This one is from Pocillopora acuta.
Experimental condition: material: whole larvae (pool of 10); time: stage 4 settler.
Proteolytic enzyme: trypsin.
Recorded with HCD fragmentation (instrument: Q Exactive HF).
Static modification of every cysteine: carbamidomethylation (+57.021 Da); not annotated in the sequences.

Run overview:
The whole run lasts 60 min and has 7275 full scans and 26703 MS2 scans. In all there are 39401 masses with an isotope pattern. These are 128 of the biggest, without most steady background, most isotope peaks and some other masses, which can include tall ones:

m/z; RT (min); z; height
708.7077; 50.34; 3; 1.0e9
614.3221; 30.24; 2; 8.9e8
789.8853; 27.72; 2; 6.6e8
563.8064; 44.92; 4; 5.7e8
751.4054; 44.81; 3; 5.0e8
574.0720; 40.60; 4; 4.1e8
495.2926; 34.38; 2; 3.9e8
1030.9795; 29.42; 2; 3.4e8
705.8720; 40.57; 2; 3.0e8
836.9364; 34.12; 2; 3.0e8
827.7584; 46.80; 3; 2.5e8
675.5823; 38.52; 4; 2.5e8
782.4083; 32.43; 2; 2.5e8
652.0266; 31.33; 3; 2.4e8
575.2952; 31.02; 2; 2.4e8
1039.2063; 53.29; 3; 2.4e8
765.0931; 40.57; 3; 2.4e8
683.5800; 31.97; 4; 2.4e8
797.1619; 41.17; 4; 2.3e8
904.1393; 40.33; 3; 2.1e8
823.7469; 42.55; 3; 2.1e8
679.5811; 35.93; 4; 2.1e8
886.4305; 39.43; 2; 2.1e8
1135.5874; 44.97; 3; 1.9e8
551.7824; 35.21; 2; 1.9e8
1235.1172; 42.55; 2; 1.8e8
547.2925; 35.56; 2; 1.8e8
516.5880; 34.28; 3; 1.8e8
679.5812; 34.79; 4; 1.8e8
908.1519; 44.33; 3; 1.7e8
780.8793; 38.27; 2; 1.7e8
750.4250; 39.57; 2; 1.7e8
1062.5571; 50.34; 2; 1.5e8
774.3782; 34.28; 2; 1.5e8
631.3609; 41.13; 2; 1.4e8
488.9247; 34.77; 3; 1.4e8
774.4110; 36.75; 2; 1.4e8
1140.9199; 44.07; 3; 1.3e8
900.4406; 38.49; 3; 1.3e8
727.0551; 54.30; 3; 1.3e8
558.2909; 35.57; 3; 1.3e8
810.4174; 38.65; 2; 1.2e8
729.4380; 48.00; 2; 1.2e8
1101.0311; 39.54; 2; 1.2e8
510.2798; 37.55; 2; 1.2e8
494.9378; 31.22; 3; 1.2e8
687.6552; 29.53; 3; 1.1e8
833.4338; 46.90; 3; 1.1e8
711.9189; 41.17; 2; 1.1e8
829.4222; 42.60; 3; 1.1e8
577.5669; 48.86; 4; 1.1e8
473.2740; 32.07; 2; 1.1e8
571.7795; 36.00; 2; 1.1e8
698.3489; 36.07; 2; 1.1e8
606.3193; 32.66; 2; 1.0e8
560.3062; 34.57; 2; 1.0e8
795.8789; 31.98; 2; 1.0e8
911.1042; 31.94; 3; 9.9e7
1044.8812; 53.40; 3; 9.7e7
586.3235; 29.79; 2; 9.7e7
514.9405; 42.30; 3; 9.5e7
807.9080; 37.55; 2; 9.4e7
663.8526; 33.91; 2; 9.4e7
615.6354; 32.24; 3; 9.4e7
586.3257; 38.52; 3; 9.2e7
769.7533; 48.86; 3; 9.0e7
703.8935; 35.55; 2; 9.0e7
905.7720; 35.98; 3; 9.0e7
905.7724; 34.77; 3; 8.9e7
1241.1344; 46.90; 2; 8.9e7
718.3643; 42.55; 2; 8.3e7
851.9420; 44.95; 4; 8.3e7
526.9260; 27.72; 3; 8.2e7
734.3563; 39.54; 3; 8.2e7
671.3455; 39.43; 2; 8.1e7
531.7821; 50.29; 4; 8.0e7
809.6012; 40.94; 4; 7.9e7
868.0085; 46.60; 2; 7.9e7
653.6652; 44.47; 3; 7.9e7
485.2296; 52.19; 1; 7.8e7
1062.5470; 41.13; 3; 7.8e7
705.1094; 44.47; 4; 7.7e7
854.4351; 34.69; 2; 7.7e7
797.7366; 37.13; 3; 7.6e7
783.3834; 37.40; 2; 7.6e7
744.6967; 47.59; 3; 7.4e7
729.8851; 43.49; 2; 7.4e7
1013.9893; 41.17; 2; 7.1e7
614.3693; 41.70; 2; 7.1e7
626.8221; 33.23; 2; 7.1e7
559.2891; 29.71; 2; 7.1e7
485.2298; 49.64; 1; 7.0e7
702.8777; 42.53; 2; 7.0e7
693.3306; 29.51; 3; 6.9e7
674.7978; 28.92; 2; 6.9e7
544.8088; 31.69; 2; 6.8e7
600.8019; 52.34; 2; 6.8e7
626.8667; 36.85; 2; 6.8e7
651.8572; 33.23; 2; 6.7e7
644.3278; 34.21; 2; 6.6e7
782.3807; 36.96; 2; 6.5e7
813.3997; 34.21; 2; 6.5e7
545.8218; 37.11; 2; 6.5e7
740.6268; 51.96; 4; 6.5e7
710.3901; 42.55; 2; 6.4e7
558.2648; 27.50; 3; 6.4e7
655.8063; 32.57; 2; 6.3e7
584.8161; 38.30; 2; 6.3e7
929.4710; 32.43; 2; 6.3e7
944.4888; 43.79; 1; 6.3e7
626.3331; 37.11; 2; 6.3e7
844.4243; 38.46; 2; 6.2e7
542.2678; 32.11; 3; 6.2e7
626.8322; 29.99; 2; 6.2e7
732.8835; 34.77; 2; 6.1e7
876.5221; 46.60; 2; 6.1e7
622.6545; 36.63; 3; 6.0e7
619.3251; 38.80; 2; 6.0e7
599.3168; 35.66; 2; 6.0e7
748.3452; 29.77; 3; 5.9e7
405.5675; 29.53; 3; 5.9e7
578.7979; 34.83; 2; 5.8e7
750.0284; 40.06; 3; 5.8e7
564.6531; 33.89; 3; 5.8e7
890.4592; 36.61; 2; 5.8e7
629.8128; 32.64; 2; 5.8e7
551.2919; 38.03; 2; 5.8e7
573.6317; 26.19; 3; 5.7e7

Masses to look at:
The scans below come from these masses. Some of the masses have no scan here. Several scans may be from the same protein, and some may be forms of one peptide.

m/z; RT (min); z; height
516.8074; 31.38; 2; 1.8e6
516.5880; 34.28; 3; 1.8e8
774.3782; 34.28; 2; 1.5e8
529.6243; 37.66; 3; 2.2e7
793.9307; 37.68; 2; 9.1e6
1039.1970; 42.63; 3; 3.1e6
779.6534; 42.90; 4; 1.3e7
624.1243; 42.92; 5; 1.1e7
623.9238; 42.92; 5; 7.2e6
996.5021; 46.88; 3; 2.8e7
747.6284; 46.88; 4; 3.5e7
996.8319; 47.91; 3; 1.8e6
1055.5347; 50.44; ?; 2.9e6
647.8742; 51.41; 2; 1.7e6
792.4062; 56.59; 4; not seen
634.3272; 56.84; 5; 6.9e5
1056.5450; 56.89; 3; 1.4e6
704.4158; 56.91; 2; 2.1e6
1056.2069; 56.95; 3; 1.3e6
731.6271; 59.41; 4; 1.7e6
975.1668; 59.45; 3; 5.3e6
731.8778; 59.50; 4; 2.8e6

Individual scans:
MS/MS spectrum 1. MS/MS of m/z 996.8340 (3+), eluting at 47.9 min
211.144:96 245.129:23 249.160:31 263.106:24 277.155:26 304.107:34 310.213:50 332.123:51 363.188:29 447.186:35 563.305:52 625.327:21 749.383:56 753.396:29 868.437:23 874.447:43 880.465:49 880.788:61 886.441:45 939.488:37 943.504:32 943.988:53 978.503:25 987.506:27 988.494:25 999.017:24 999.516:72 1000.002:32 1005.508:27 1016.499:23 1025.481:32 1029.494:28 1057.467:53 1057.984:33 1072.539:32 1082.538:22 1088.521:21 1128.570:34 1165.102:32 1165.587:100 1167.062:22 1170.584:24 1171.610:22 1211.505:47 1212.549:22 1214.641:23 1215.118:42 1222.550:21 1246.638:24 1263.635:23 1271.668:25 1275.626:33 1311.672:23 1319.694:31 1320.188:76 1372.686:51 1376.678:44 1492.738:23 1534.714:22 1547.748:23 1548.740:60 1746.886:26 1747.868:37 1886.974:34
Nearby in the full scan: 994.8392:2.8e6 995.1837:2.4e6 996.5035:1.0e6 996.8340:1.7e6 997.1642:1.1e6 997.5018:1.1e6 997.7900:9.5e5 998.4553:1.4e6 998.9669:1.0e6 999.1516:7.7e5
Hits:
1) DSFPLVWEQPLKGN[Deamidated]TFELHWSITDK (fairly high)
Peak labels:
internal PL: 211.144
internal FP: 245.129
internal PLV: 310.213
b3-H2O: 332.123
y3: 363.188
b4: 447.186
y5: 563.305
y6: 749.383
internal PLVWEQ: 753.396
y7-H2O: 868.437
y7: 886.441
y16++: 943.988
y17-H2O++: 999.017
y8: 999.516
y18++: 1072.539
y9: 1128.570
y19++: 1165.587
y20++: 1215.118
y21++: 1271.668
y10: 1275.626
y22-NH3++: 1311.672
y22++: 1320.188
y11: 1376.678
y13: 1548.740
y16: 1886.974

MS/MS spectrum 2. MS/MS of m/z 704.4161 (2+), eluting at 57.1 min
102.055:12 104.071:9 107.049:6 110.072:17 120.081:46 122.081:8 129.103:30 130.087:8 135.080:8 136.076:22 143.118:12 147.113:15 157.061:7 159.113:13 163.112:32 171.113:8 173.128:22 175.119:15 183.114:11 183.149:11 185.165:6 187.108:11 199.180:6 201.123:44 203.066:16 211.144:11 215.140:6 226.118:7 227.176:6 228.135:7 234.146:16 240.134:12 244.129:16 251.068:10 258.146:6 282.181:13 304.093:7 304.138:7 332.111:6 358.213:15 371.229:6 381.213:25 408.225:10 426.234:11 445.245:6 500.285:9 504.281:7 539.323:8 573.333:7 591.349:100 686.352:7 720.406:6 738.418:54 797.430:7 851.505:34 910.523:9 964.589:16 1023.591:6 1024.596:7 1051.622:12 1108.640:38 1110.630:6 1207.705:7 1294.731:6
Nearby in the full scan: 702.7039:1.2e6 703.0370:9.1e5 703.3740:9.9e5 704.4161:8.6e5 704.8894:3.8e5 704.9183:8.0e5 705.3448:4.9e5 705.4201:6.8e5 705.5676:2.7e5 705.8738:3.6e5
Hits:
1) LSVGSLLFPLFSK (high)
Peak labels:
F immonium: 120.081
y1-H2O: 129.103
y1-NH3: 130.087
y1: 147.113
internal SV-CO: 159.113
a2: 173.128
b2-H2O: 183.114
internal PL-CO: 183.149
internal SV: 187.108
internal LL-CO: 199.180
b2: 201.123
internal PL: 211.144
internal SVG-H2O: 226.118
internal LL: 227.176
y2: 234.146
internal GSL-H2O: 240.134
internal SVG: 244.129
internal GSL: 258.146
b3-H2O: 282.181
internal LFP: 358.213
internal GSLL: 371.229
y3: 381.213
b5-H2O: 426.234
internal PLFS: 445.245
b6-H2O: 539.323
y5-H2O: 573.333
y5: 591.349
y6-H2O: 720.406
y6: 738.418
y7: 851.505
y8: 964.589
y9: 1051.622
y10: 1108.640
y11: 1207.705
y12: 1294.731

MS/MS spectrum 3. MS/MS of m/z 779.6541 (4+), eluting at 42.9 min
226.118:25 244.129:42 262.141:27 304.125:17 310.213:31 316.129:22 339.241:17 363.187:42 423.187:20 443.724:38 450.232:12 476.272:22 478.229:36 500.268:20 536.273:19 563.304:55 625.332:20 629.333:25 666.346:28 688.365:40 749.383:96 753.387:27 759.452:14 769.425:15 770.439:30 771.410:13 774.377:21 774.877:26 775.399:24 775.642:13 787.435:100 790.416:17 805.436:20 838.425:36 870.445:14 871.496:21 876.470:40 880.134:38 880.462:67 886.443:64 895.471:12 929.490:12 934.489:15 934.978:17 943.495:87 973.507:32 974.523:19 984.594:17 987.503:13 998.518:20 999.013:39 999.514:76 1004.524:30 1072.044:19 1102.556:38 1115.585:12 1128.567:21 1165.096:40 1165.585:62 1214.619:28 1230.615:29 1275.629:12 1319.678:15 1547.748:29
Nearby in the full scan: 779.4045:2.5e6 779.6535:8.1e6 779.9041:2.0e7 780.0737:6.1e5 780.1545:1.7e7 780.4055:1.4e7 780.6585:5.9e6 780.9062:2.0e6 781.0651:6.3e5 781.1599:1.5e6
Relative to scan 1, the neutral mass is about 127.11 Da heavier. Shared peaks include that scan's y3, y5, y6, y7, y9 and y10.
Hits:
1) KDSFPLVWEQPLKGNTFELHWSITDK (high)
Peak labels:
b2-H2O: 226.118
b2: 244.129
y2: 262.141
internal PLV: 310.213
internal WE: 316.129
internal PLK: 339.241
y3: 363.187
y7++: 443.724
a4: 450.232
y4: 476.272
b4: 478.229
y8++: 500.268
y5: 563.304
internal PLVWE: 625.332
y16+++: 629.333
b6: 688.365
y6: 749.383
b7-H2O: 769.425
y13++: 774.377
y13++ isotope: 774.877
parent-NH3++++: 775.399
b7: 787.435
y14++: 838.425
y22+++: 880.134
y22+++ isotope: 880.462
y7: 886.443
y16-H2O++: 934.489
y16-NH3++: 934.978
y16++: 943.495
b8: 973.507
y17-H2O++: 998.518
y17-NH3++: 999.013
y17-NH3++ isotope: 999.514
y18++: 1072.044
b9: 1102.556
b19++: 1115.585
y9: 1128.567
y20++: 1214.619
b10: 1230.615
y10: 1275.629
y22++: 1319.678
y13: 1547.748

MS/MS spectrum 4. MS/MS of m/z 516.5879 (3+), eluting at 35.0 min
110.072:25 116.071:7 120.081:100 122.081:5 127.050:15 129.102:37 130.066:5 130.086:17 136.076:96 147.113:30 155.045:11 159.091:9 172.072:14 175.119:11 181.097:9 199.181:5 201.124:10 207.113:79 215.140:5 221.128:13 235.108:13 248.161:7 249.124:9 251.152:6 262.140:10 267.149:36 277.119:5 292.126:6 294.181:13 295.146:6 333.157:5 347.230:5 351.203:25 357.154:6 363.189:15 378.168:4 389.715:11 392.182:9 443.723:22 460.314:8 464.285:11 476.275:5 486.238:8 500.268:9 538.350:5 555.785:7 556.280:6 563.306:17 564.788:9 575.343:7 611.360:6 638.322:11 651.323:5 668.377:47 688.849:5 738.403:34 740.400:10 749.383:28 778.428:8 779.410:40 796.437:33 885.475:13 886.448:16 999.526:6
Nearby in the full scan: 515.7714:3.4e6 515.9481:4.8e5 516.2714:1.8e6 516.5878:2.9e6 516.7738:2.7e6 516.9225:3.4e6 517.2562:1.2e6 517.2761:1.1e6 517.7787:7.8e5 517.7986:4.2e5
Relative to scan 3, the neutral mass is about 1567.85 Da lighter. The peaks in common include scan 3's y2, y3, y4, y5, y6, y7, y7++ and y8++.
Hits:
1) GNTFELHWSITDK (high)
Peak labels:
H immonium: 110.072
F immonium: 120.081
y1-H2O: 129.102
y1-NH3: 130.086
y1: 147.113
b2-NH3: 155.045
W immonium: 159.091
b2: 172.072
y2: 262.140
y3: 363.189
internal TFE: 378.168
y7++: 443.723
y4: 476.275
y8++: 500.268
y9-H2O++: 555.785
y9-NH3++: 556.280
y5: 563.306
y9++: 564.788
y10++: 638.322
y11++: 688.849
y6: 749.383
y7: 886.448
y8: 999.526

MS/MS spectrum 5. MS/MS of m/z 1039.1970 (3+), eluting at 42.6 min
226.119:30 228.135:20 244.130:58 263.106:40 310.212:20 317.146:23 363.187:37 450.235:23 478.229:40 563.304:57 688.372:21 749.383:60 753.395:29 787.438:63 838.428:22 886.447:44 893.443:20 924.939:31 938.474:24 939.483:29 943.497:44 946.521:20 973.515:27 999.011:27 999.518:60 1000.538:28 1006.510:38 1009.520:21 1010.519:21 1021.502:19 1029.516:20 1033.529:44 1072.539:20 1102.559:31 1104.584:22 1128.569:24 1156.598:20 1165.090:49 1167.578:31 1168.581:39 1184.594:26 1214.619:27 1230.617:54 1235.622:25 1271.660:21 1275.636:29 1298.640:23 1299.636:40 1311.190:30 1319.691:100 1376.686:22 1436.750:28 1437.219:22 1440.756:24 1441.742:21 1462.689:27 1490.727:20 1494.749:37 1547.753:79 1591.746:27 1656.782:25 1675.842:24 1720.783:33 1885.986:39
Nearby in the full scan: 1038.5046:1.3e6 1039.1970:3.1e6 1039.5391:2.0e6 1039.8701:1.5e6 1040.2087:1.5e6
The same neutral mass as scan 3, at another charge and at about the same time. Shared peaks include scan 3's y7, y9, y10, y13, y14++, y16++, y20++ and y22++.
Hits:
1) KDSFPLVWEQPLKGNTFELHWSITDK (high)
Peak labels:
b2-H2O: 226.119
b2: 244.130
internal PLV: 310.212
y3: 363.187
a4: 450.235
b4: 478.229
y5: 563.304
b6: 688.372
y6: 749.383
internal PLVWEQ: 753.395
b7: 787.438
y14++: 838.428
y7: 886.447
y16++: 943.497
b8: 973.515
y17-NH3++: 999.011
y8: 999.518
parent-NH3+++: 1033.529
b9: 1102.559
y9: 1128.569
y19++: 1165.090
y20++: 1214.619
b10: 1230.617
y10: 1275.636
y22-NH3++: 1311.190
y22++: 1319.691
y11: 1376.686
y24++: 1436.750
b12: 1440.756
y12: 1490.727
y13: 1547.753
y14: 1675.842
y16: 1885.986

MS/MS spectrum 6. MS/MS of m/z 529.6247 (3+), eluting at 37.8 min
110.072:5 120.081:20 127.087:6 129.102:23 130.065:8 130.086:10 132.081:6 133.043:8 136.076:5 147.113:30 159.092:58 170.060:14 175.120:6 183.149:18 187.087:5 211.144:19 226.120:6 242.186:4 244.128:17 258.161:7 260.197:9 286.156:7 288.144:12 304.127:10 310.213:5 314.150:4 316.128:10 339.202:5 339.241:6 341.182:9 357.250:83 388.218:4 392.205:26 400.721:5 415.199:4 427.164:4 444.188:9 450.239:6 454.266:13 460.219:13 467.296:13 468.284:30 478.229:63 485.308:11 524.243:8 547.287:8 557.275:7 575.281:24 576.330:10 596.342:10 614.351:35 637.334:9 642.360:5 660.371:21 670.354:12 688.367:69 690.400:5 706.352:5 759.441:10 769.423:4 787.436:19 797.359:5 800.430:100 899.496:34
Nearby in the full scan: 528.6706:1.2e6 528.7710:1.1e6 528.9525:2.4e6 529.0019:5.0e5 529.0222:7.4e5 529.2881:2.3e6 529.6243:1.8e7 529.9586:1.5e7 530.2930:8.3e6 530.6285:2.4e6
Relative to scan 5, this peptide measures about 1528.72 Da lighter. The peaks in common include scan 5's b2, b4, b6 and b7. Shifted by that mass, divided by the ion's charge: scan 5's y19++ to 400.721 (y6++ here).
Hits:
1) KDSFPLVWEQPLK (high)
Peak labels:
F immonium: 120.081
y1-H2O: 129.102
y1-NH3: 130.086
y1: 147.113
W immonium: 159.092
internal PL-CO: 183.149
internal PL: 211.144
b2-H2O: 226.120
y2-H2O: 242.186
b2: 244.128
internal VW-CO: 258.161
y2: 260.197
internal VW: 286.156
b5++: 288.144
internal PLV: 310.213
internal WE: 316.128
internal QPL: 339.202
y3-H2O: 339.241
y3: 357.250
y6-NH3++: 392.205
y6++: 400.721
internal VWE: 415.199
internal WEQ: 444.188
b4-H2O: 460.219
y4-H2O: 467.296
y4-NH3: 468.284
b4: 478.229
y4: 485.308
a5: 547.287
b5-H2O: 557.275
b5: 575.281
y5-H2O: 596.342
y5: 614.351
a6: 660.371
b6-H2O: 670.354
b6: 688.367
a7: 759.441
b7-H2O: 769.423
b7: 787.436
y6: 800.430
y7: 899.496

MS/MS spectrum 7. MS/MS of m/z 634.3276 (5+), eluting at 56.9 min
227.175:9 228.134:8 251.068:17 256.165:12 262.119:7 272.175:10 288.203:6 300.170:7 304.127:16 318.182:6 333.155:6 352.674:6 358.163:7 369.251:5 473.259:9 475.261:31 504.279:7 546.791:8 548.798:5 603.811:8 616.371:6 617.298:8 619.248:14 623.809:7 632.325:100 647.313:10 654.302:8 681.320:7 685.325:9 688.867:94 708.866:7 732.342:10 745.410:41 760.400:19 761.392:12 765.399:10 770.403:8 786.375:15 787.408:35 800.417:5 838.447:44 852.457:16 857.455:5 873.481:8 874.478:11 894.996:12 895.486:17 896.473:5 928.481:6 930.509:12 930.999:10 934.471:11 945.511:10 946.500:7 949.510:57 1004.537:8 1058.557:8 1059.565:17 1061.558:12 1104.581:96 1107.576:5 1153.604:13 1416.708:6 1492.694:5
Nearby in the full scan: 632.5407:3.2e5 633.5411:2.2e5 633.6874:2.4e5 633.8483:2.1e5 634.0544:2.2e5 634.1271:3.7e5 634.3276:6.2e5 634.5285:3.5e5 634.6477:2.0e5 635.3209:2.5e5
Hits:
1) DKCGSAISNLN[Deamidated]FAIWILGNFGTVEEVRR (low)
2) DKCGSAISNLNFAIWILGNFGTVEEVRR as its M+1 isotope (very low)
Either deamidation, or the instrument picked a heavier isotope.
Peak labels (first sequence):
internal IL: 227.175
internal NL: 228.134
internal NF: 262.119
internal IW-CO: 272.175
internal IW: 300.170
internal VEE: 358.163
y8++: 473.259
y9++: 546.791
y10++: 603.811
b6: 619.248
y11-NH3++: 623.809
y11++: 632.325
y12++: 688.867
y13++: 745.410
y14++: 838.447
y15++: 894.996
y8-NH3: 928.481
y16++: 930.509
y8: 945.511
y18++: 1061.558
b14: 1492.694

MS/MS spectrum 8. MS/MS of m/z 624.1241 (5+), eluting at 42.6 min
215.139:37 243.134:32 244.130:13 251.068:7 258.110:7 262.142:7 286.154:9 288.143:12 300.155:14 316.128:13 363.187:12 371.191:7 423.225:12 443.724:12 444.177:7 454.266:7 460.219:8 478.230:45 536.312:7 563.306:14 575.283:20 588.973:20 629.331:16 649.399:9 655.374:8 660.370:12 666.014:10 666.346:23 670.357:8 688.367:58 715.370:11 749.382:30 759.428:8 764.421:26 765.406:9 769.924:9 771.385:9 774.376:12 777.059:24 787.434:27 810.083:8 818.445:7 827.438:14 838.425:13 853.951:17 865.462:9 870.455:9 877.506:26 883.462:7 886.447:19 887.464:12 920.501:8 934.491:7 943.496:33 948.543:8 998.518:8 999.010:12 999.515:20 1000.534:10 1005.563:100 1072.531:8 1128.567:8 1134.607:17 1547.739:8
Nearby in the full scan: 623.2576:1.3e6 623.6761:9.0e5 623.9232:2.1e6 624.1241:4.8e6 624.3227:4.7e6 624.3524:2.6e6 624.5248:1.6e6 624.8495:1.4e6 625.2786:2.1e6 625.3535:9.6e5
Hits:
1) KDSFPLVWEQPLKGNTFELHWSITDK as its M+1 isotope (fairly high)
Peak labels:
internal IT: 215.139
internal EL: 243.134
b2: 244.130
internal EQ: 258.110
y2: 262.142
internal VW: 286.154
b5++: 288.143
internal WE: 316.128
y3: 363.187
y7++: 443.724
b4-H2O: 460.219
b4: 478.230
y5: 563.306
b5: 575.283
y16+++: 629.331
a6: 660.370
b6-H2O: 670.357
b6: 688.367
y6: 749.382
y13++: 774.376
y19+++: 777.059
b7: 787.434
y20+++: 810.083
y14++: 838.425
b15++: 870.455
y7: 886.447
y16-H2O++: 934.491
y16++: 943.496
y17-H2O++: 998.518
y17-NH3++: 999.010
y8: 999.515
y9: 1128.567
y13: 1547.739

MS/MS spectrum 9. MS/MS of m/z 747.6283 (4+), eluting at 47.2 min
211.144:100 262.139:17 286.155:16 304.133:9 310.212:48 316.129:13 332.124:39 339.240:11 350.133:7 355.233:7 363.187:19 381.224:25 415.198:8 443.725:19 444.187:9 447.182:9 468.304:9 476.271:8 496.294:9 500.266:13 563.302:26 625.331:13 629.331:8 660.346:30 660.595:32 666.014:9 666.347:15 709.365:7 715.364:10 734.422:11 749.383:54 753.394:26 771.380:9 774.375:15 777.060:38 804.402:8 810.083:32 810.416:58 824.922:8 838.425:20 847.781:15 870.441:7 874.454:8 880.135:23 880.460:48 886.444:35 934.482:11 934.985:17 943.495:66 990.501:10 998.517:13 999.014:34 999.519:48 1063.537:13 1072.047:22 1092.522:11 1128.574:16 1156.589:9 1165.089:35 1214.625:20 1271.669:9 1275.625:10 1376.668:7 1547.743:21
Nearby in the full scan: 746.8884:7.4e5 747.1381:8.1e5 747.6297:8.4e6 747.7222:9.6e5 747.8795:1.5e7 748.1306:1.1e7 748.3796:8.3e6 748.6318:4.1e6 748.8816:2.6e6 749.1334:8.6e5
Compared with scan 1, this peptide measures about 1.00 Da lighter. Shared peaks include scan 1's y3, y5, y6, y7, y8, y9, y10 and y11. Moved by the same mass, divided by the ion's charge: scan 1's y13 to 1547.743, y16++ to 943.495, y18++ to 1072.047, y19++ to 1165.089, y20++ to 1214.625.
Hits:
1) DSFPLVWEQPLKGNTFELHWSITDK (high)
Peak labels:
internal PL: 211.144
y2: 262.139
internal VW: 286.155
internal PLV: 310.212
internal WE: 316.129
b3-H2O: 332.124
internal PLK: 339.240
b3: 350.133
y3: 363.187
internal VWE: 415.198
y7++: 443.725
internal WEQ: 444.187
b4: 447.182
y4: 476.271
internal PLVW: 496.294
y8++: 500.266
y5: 563.302
internal PLVWE: 625.331
y16+++: 629.331
y22++++: 660.346
y22++++ isotope: 660.595
y6: 749.383
internal PLVWEQ: 753.394
y13++: 774.375
y19+++: 777.060
y20+++: 810.083
y20+++ isotope: 810.416
y14++: 838.425
y21+++: 847.781
y22+++: 880.135
y7: 886.444
y16-H2O++: 934.482
y16-NH3++: 934.985
y16++: 943.495
y17-H2O++: 998.517
y17-NH3++: 999.014
y8: 999.519
y18-NH3++: 1063.537
y18++: 1072.047
y9: 1128.574
y19-NH3++: 1156.589
y19++: 1165.089
y20++: 1214.625
y10: 1275.625
y11: 1376.668
y13: 1547.743

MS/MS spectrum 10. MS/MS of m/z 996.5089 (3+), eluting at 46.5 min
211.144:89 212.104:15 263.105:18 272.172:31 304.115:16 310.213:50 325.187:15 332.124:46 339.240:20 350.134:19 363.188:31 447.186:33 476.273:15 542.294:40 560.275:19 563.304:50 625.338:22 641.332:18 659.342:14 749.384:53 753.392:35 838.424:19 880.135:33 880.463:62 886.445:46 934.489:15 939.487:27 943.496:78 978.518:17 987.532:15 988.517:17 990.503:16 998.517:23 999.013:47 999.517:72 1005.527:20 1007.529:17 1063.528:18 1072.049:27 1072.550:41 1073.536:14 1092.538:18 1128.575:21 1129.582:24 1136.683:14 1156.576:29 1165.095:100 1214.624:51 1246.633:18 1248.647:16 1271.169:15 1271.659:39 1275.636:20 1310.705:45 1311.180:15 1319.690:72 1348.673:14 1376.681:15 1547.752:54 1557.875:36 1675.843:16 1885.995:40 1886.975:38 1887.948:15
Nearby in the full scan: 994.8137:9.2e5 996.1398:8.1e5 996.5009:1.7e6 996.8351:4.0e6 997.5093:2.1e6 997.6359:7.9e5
Same neutral mass as scan 9, at another charge. Shared peaks include that scan's y11, y13, y14++, y16++, y18++, y19++, y20++ and y22+++.
Hits:
1) DSFPLVWEQPLKGNTFELHWSITDK (fairly high)
Peak labels:
internal PL: 211.144
internal PLV: 310.213
b3-H2O: 332.124
internal PLK: 339.240
b3: 350.134
y3: 363.188
b4: 447.186
y4: 476.273
b5: 560.275
y5: 563.304
internal PLVWE: 625.338
b6-H2O: 641.332
b6: 659.342
y6: 749.384
internal PLVWEQ: 753.392
y14++: 838.424
y22+++: 880.135
y22+++ isotope: 880.463
y7: 886.445
y16-H2O++: 934.489
y16++: 943.496
parent-H2O+++: 990.503
y17-H2O++: 998.517
y17-NH3++: 999.013
y8: 999.517
y17++: 1007.529
y18-NH3++: 1063.528
y18++: 1072.049
y18++ isotope: 1072.550
y9: 1128.575
y9 isotope: 1129.582
y19-NH3++: 1156.576
y19++: 1165.095
y20++: 1214.624
y21++: 1271.169
y10: 1275.636
y22-H2O++: 1310.705
y22-NH3++: 1311.180
y22++: 1319.690
y11: 1376.681
y13: 1547.752
y14: 1675.843
y16: 1885.995

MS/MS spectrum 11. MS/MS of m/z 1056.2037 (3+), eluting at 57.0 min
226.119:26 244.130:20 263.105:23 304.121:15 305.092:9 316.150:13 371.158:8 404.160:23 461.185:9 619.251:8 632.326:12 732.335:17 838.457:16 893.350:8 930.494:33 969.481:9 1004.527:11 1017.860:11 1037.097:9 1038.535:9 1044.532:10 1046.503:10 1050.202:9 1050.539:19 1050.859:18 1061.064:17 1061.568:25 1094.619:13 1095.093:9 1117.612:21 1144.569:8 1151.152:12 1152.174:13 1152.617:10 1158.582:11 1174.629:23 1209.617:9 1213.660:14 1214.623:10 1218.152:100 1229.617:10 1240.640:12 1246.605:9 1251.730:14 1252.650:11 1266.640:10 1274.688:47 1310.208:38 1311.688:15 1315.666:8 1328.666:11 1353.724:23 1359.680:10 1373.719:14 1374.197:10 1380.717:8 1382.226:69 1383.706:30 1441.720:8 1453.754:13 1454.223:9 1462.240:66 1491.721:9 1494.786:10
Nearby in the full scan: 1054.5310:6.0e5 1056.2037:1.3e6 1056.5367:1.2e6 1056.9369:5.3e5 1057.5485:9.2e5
Hits:
1) DKCGSAISNLNFAIWILGNFGTVEEVRR (fairly high)
Peak labels:
b2-H2O: 226.119
b2: 244.130
internal CGS: 305.092
b3: 404.160
b4: 461.185
b6: 619.251
y11++: 632.326
b7: 732.335
y14++: 838.457
y16++: 930.494
y27+++: 1017.860
b10: 1046.503
parent-H2O+++: 1050.202
parent-NH3+++: 1050.539
y18++: 1061.064
y18++ isotope: 1061.568
y19++: 1117.612
y20++: 1174.629
y21-NH3++: 1209.617
y21++: 1218.152
y11-NH3: 1246.605
y22++: 1274.688
y23++: 1310.208
y24++: 1353.724
y12-NH3: 1359.680
y25-NH3++: 1373.719
y25++: 1382.226
y26-NH3++: 1453.754
y26++: 1462.240
b14: 1491.721

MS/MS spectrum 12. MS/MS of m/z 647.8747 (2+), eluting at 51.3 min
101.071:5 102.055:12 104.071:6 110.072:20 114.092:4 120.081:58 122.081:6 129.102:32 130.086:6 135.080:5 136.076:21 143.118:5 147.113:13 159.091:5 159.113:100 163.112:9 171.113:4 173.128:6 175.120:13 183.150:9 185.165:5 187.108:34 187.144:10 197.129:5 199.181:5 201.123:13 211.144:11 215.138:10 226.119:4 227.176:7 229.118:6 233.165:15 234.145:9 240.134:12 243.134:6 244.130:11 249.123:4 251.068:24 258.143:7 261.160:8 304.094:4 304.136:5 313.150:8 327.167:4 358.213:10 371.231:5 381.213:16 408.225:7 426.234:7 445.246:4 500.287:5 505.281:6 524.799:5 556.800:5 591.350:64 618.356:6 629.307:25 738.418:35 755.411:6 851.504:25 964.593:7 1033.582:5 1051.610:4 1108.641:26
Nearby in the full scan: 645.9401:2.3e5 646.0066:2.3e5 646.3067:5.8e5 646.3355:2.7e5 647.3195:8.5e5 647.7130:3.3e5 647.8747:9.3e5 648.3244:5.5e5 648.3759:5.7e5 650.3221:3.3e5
Relative to scan 2, the neutral mass is about 113.08 Da lighter. Shared peaks include that scan's y2, y3, y5, y6, y7, y8, y9 and y10.
Hits:
1) SVGSLLFPLFSK (high)
Peak labels:
F immonium: 120.081
y1-H2O: 129.102
y1-NH3: 130.086
y1: 147.113
a2: 159.113
internal SL-CO: 173.128
internal PL-CO: 183.150
b2: 187.108
internal LL-CO: 199.181
internal SL: 201.123
internal PL: 211.144
b3-H2O: 226.119
internal LL: 227.176
internal LF-CO: 233.165
y2: 234.145
internal GSL-H2O: 240.134
b3: 244.130
internal GSL: 258.143
internal LF: 261.160
b4-H2O: 313.150
internal LFP: 358.213
internal GSLL: 371.231
y3: 381.213
b5-H2O: 426.234
internal PLFS: 445.246
internal FPLF: 505.281
y5: 591.350
y6: 738.418
y7: 851.504
y8: 964.593
y9: 1051.610
y10: 1108.641

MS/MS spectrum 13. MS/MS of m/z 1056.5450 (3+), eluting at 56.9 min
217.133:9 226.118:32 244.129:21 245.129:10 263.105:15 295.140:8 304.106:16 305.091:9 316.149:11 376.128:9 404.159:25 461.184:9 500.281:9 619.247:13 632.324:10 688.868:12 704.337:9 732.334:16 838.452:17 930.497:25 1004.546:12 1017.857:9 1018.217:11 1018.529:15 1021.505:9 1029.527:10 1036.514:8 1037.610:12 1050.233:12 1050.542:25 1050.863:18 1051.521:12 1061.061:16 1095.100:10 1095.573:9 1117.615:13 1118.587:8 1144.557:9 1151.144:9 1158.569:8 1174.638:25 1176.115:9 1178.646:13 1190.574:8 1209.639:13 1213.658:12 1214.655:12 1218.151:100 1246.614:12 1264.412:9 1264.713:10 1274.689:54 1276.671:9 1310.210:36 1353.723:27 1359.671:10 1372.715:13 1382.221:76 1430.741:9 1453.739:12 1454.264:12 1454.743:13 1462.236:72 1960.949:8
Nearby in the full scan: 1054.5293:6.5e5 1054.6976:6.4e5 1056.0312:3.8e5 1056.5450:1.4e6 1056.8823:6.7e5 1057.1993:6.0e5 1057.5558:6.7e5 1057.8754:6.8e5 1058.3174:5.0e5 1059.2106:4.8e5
Hits:
1) DKCGSAISNLNFAIWILGNFGTVEEVRR as its M+1 isotope (high)
Peak labels:
b2-H2O: 226.118
b2: 244.129
internal CGS: 305.091
internal CGSA: 376.128
b3: 404.159
b4: 461.184
b6: 619.247
y11++: 632.324
y12++: 688.868
a7: 704.337
b7: 732.334
y14++: 838.452
y16++: 930.497
b19-NH3++: 1029.527
parent-NH3+++: 1050.542
y18++: 1061.061
y19++: 1117.615
y20++: 1174.638
b22++: 1190.574
y21-NH3++: 1209.639
y21++: 1218.151
y11-NH3: 1246.614
y22++: 1274.689
y23++: 1310.210
y24++: 1353.723
y25++: 1382.221
y26-NH3++: 1453.739
y26++: 1462.236

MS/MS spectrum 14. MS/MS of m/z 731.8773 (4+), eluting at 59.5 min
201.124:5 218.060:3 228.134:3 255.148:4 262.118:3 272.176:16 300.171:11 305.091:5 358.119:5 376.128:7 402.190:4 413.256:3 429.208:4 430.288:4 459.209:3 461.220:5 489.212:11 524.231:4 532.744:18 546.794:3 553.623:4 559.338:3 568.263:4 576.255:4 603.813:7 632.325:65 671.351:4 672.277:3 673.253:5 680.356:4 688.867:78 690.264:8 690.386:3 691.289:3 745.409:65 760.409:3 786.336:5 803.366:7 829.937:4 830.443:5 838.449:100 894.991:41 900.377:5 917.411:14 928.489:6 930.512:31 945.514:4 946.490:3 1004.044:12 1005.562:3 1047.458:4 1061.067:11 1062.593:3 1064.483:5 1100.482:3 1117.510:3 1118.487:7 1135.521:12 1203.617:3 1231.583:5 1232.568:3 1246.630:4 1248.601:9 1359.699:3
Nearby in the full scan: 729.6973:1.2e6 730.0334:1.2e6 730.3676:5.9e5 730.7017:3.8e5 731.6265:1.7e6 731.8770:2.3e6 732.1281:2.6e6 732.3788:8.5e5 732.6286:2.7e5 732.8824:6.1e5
Hits:
1) CGSAISNLNFAIWILGNFGTVEEVRR as its M+1 isotope (high)
Peak labels:
internal IS: 201.124
b2: 218.060
internal NL: 228.134
internal NF: 262.118
internal IW-CO: 272.176
internal IW: 300.171
b3: 305.091
b4-H2O: 358.119
b4: 376.128
internal IWI: 413.256
internal SNLN: 429.208
y3: 430.288
internal TVEE: 459.209
a5: 461.220
b5: 489.212
y9++: 546.794
y10++: 603.813
y11++: 632.325
y5-NH3: 671.351
b7-H2O: 672.277
y12-NH3++: 680.356
y12++: 688.867
y13++: 745.409
b8: 803.366
y14-NH3++: 829.937
y14-NH3++ isotope: 830.443
y14++: 838.449
y15++: 894.991
b9: 917.411
y8-NH3: 928.489
y16++: 930.512
y8: 945.514
y17++: 1004.044
b10-NH3: 1047.458
y18++: 1061.067
b10: 1064.483
b11-H2O: 1117.510
b11-NH3: 1118.487
b11: 1135.521
b12-NH3: 1231.583
b12: 1248.601
y12-NH3: 1359.699

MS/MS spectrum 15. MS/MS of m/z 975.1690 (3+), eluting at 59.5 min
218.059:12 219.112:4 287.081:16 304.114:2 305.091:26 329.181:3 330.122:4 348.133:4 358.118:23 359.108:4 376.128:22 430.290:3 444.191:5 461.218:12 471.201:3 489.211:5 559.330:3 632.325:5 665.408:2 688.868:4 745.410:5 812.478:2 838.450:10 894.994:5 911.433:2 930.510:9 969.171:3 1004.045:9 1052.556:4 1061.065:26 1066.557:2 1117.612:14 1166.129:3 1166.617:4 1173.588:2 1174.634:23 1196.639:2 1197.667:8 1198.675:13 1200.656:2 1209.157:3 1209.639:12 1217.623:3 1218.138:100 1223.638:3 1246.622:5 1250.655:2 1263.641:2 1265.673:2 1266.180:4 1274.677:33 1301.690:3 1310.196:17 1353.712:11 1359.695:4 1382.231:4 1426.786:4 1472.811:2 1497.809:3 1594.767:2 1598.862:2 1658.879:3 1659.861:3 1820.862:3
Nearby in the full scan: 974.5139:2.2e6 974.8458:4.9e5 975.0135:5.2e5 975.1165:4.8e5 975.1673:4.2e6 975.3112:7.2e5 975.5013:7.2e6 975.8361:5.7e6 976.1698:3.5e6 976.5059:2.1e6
Against scan 11, the neutral mass is about 243.10 Da lighter. The peaks in common include that scan's y18++, y19++, y20++, y21++, y22++, y23++, y24++ and y25++.
Hits:
1) CGSAISNLNFAIWILGNFGTVEEVRR (high)
Peak labels:
b2: 218.059
internal FA: 219.112
b3-H2O: 287.081
b3: 305.091
internal GSAI: 329.181
a4: 348.133
b4-H2O: 358.118
b4: 376.128
y3: 430.290
a5: 461.218
b5-H2O: 471.201
b5: 489.211
y4: 559.330
y11++: 632.325
y12++: 688.868
y13++: 745.410
y14++: 838.450
y15++: 894.994
y16++: 930.510
parent-H2O+++: 969.171
y17++: 1004.045
y18-NH3++: 1052.556
y18++: 1061.065
y19++: 1117.612
y20++: 1174.634
y21-NH3++: 1209.639
y21++: 1218.138
y11-NH3: 1246.622
y11: 1263.641
y22-H2O++: 1265.673
y22-NH3++: 1266.180
y22++: 1274.677
y23-NH3++: 1301.690
y23++: 1310.196
y24++: 1353.712
y12-NH3: 1359.695
y25++: 1382.231
y14-NH3: 1658.879

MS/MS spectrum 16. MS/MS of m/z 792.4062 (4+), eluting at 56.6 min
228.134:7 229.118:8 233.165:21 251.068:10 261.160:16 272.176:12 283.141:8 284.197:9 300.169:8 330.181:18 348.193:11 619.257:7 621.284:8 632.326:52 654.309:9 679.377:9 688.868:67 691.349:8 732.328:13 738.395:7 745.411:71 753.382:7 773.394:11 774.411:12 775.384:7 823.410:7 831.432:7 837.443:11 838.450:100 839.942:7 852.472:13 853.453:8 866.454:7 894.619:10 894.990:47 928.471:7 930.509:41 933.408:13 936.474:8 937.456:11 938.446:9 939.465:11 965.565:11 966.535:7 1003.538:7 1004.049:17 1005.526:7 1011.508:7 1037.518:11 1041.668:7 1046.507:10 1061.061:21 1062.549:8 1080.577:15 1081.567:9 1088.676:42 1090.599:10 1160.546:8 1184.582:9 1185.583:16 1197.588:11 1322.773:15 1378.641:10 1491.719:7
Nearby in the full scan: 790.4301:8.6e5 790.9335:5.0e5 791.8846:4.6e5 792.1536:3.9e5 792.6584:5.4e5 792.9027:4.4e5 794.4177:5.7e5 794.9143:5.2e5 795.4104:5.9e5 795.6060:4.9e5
Same neutral mass as scan 11, in a different charge state and at about the same time. The peaks in common include that scan's b6, b7, b10, b14, y11++, y14++, y16++ and y18++.
Hits:
1) DKCGSAISNLNFAIWILGNFGTVEEVRR (fairly high)
Peak labels:
internal NL: 228.134
internal VE: 229.118
internal IW-CO: 272.176
internal ILG: 284.197
internal IW: 300.169
b6: 619.257
y11++: 632.326
b12++: 654.309
y12++: 688.868
b7: 732.328
y13++: 745.411
y14++: 838.450
y15++: 894.990
y8-NH3: 928.471
y16++: 930.509
b9: 933.408
y17++: 1004.049
b10: 1046.507
y18++: 1061.061
b11: 1160.546
b13: 1378.641
b14: 1491.719

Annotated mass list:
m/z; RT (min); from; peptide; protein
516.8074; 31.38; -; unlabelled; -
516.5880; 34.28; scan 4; GNTFELHWSITDK; Choloylglycine hydrolase/NAAA C-terminal domain-containing protein (A0AAU9XLW7)
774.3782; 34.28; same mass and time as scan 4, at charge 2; GNTFELHWSITDK; Choloylglycine hydrolase/NAAA C-terminal domain-containing protein (A0AAU9XLW7)
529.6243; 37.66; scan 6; KDSFPLVWEQPLK; Choloylglycine hydrolase/NAAA C-terminal domain-containing protein (A0AAU9XLW7)
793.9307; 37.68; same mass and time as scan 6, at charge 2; KDSFPLVWEQPLK; Choloylglycine hydrolase/NAAA C-terminal domain-containing protein (A0AAU9XLW7)
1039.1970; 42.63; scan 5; KDSFPLVWEQPLKGNTFELHWSITDK; Choloylglycine hydrolase/NAAA C-terminal domain-containing protein (A0AAU9XLW7)
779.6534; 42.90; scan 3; KDSFPLVWEQPLKGNTFELHWSITDK; Choloylglycine hydrolase/NAAA C-terminal domain-containing protein (A0AAU9XLW7)
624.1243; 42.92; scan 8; KDSFPLVWEQPLKGNTFELHWSITDK as its M+1 isotope; Choloylglycine hydrolase/NAAA C-terminal domain-containing protein (A0AAU9XLW7)
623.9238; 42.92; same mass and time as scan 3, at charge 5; KDSFPLVWEQPLKGNTFELHWSITDK; Choloylglycine hydrolase/NAAA C-terminal domain-containing protein (A0AAU9XLW7)
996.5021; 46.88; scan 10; DSFPLVWEQPLKGNTFELHWSITDK; Choloylglycine hydrolase/NAAA C-terminal domain-containing protein (A0AAU9XLW7)
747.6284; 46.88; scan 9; DSFPLVWEQPLKGNTFELHWSITDK; Choloylglycine hydrolase/NAAA C-terminal domain-containing protein (A0AAU9XLW7)
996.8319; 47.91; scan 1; DSFPLVWEQPLKGN[Deamidated]TFELHWSITDK; Choloylglycine hydrolase/NAAA C-terminal domain-containing protein (A0AAU9XLW7)
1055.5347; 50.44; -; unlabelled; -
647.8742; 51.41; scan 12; SVGSLLFPLFSK; Choloylglycine hydrolase/NAAA C-terminal domain-containing protein (A0AAU9XLW7)
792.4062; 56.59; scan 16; DKCGSAISNLNFAIWILGNFGTVEEVRR; Choloylglycine hydrolase/NAAA C-terminal domain-containing protein (A0AAU9XLW7)
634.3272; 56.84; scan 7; DKCGSAISNLN[Deamidated]FAIWILGNFGTVEEVRR (uncertain); Choloylglycine hydrolase/NAAA C-terminal domain-containing protein (A0AAU9XLW7)
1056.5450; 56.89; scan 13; DKCGSAISNLNFAIWILGNFGTVEEVRR as its M+1 isotope; Choloylglycine hydrolase/NAAA C-terminal domain-containing protein (A0AAU9XLW7)
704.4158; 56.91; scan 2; LSVGSLLFPLFSK; Choloylglycine hydrolase/NAAA C-terminal domain-containing protein (A0AAU9XLW7)
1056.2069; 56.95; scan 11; DKCGSAISNLNFAIWILGNFGTVEEVRR; Choloylglycine hydrolase/NAAA C-terminal domain-containing protein (A0AAU9XLW7)
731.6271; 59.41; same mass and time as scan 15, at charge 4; CGSAISNLNFAIWILGNFGTVEEVRR; Choloylglycine hydrolase/NAAA C-terminal domain-containing protein (A0AAU9XLW7)
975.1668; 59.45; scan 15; CGSAISNLNFAIWILGNFGTVEEVRR; Choloylglycine hydrolase/NAAA C-terminal domain-containing protein (A0AAU9XLW7)
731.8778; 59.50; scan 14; CGSAISNLNFAIWILGNFGTVEEVRR as its M+1 isotope; Choloylglycine hydrolase/NAAA C-terminal domain-containing protein (A0AAU9XLW7)

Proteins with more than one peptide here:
- Scans 1, 2, 3, 4, 5, 6, 7, 8, 9, 10, 11, 12, 13, 14, 15 and 16: 8 peptides of Choloylglycine hydrolase/NAAA C-terminal domain-containing protein (PMEA_00025238, A0AAU9XLW7, Pocillopora meandrina). These scans cover residues 101-113, 120-147 and 151-176 of its 370 residues.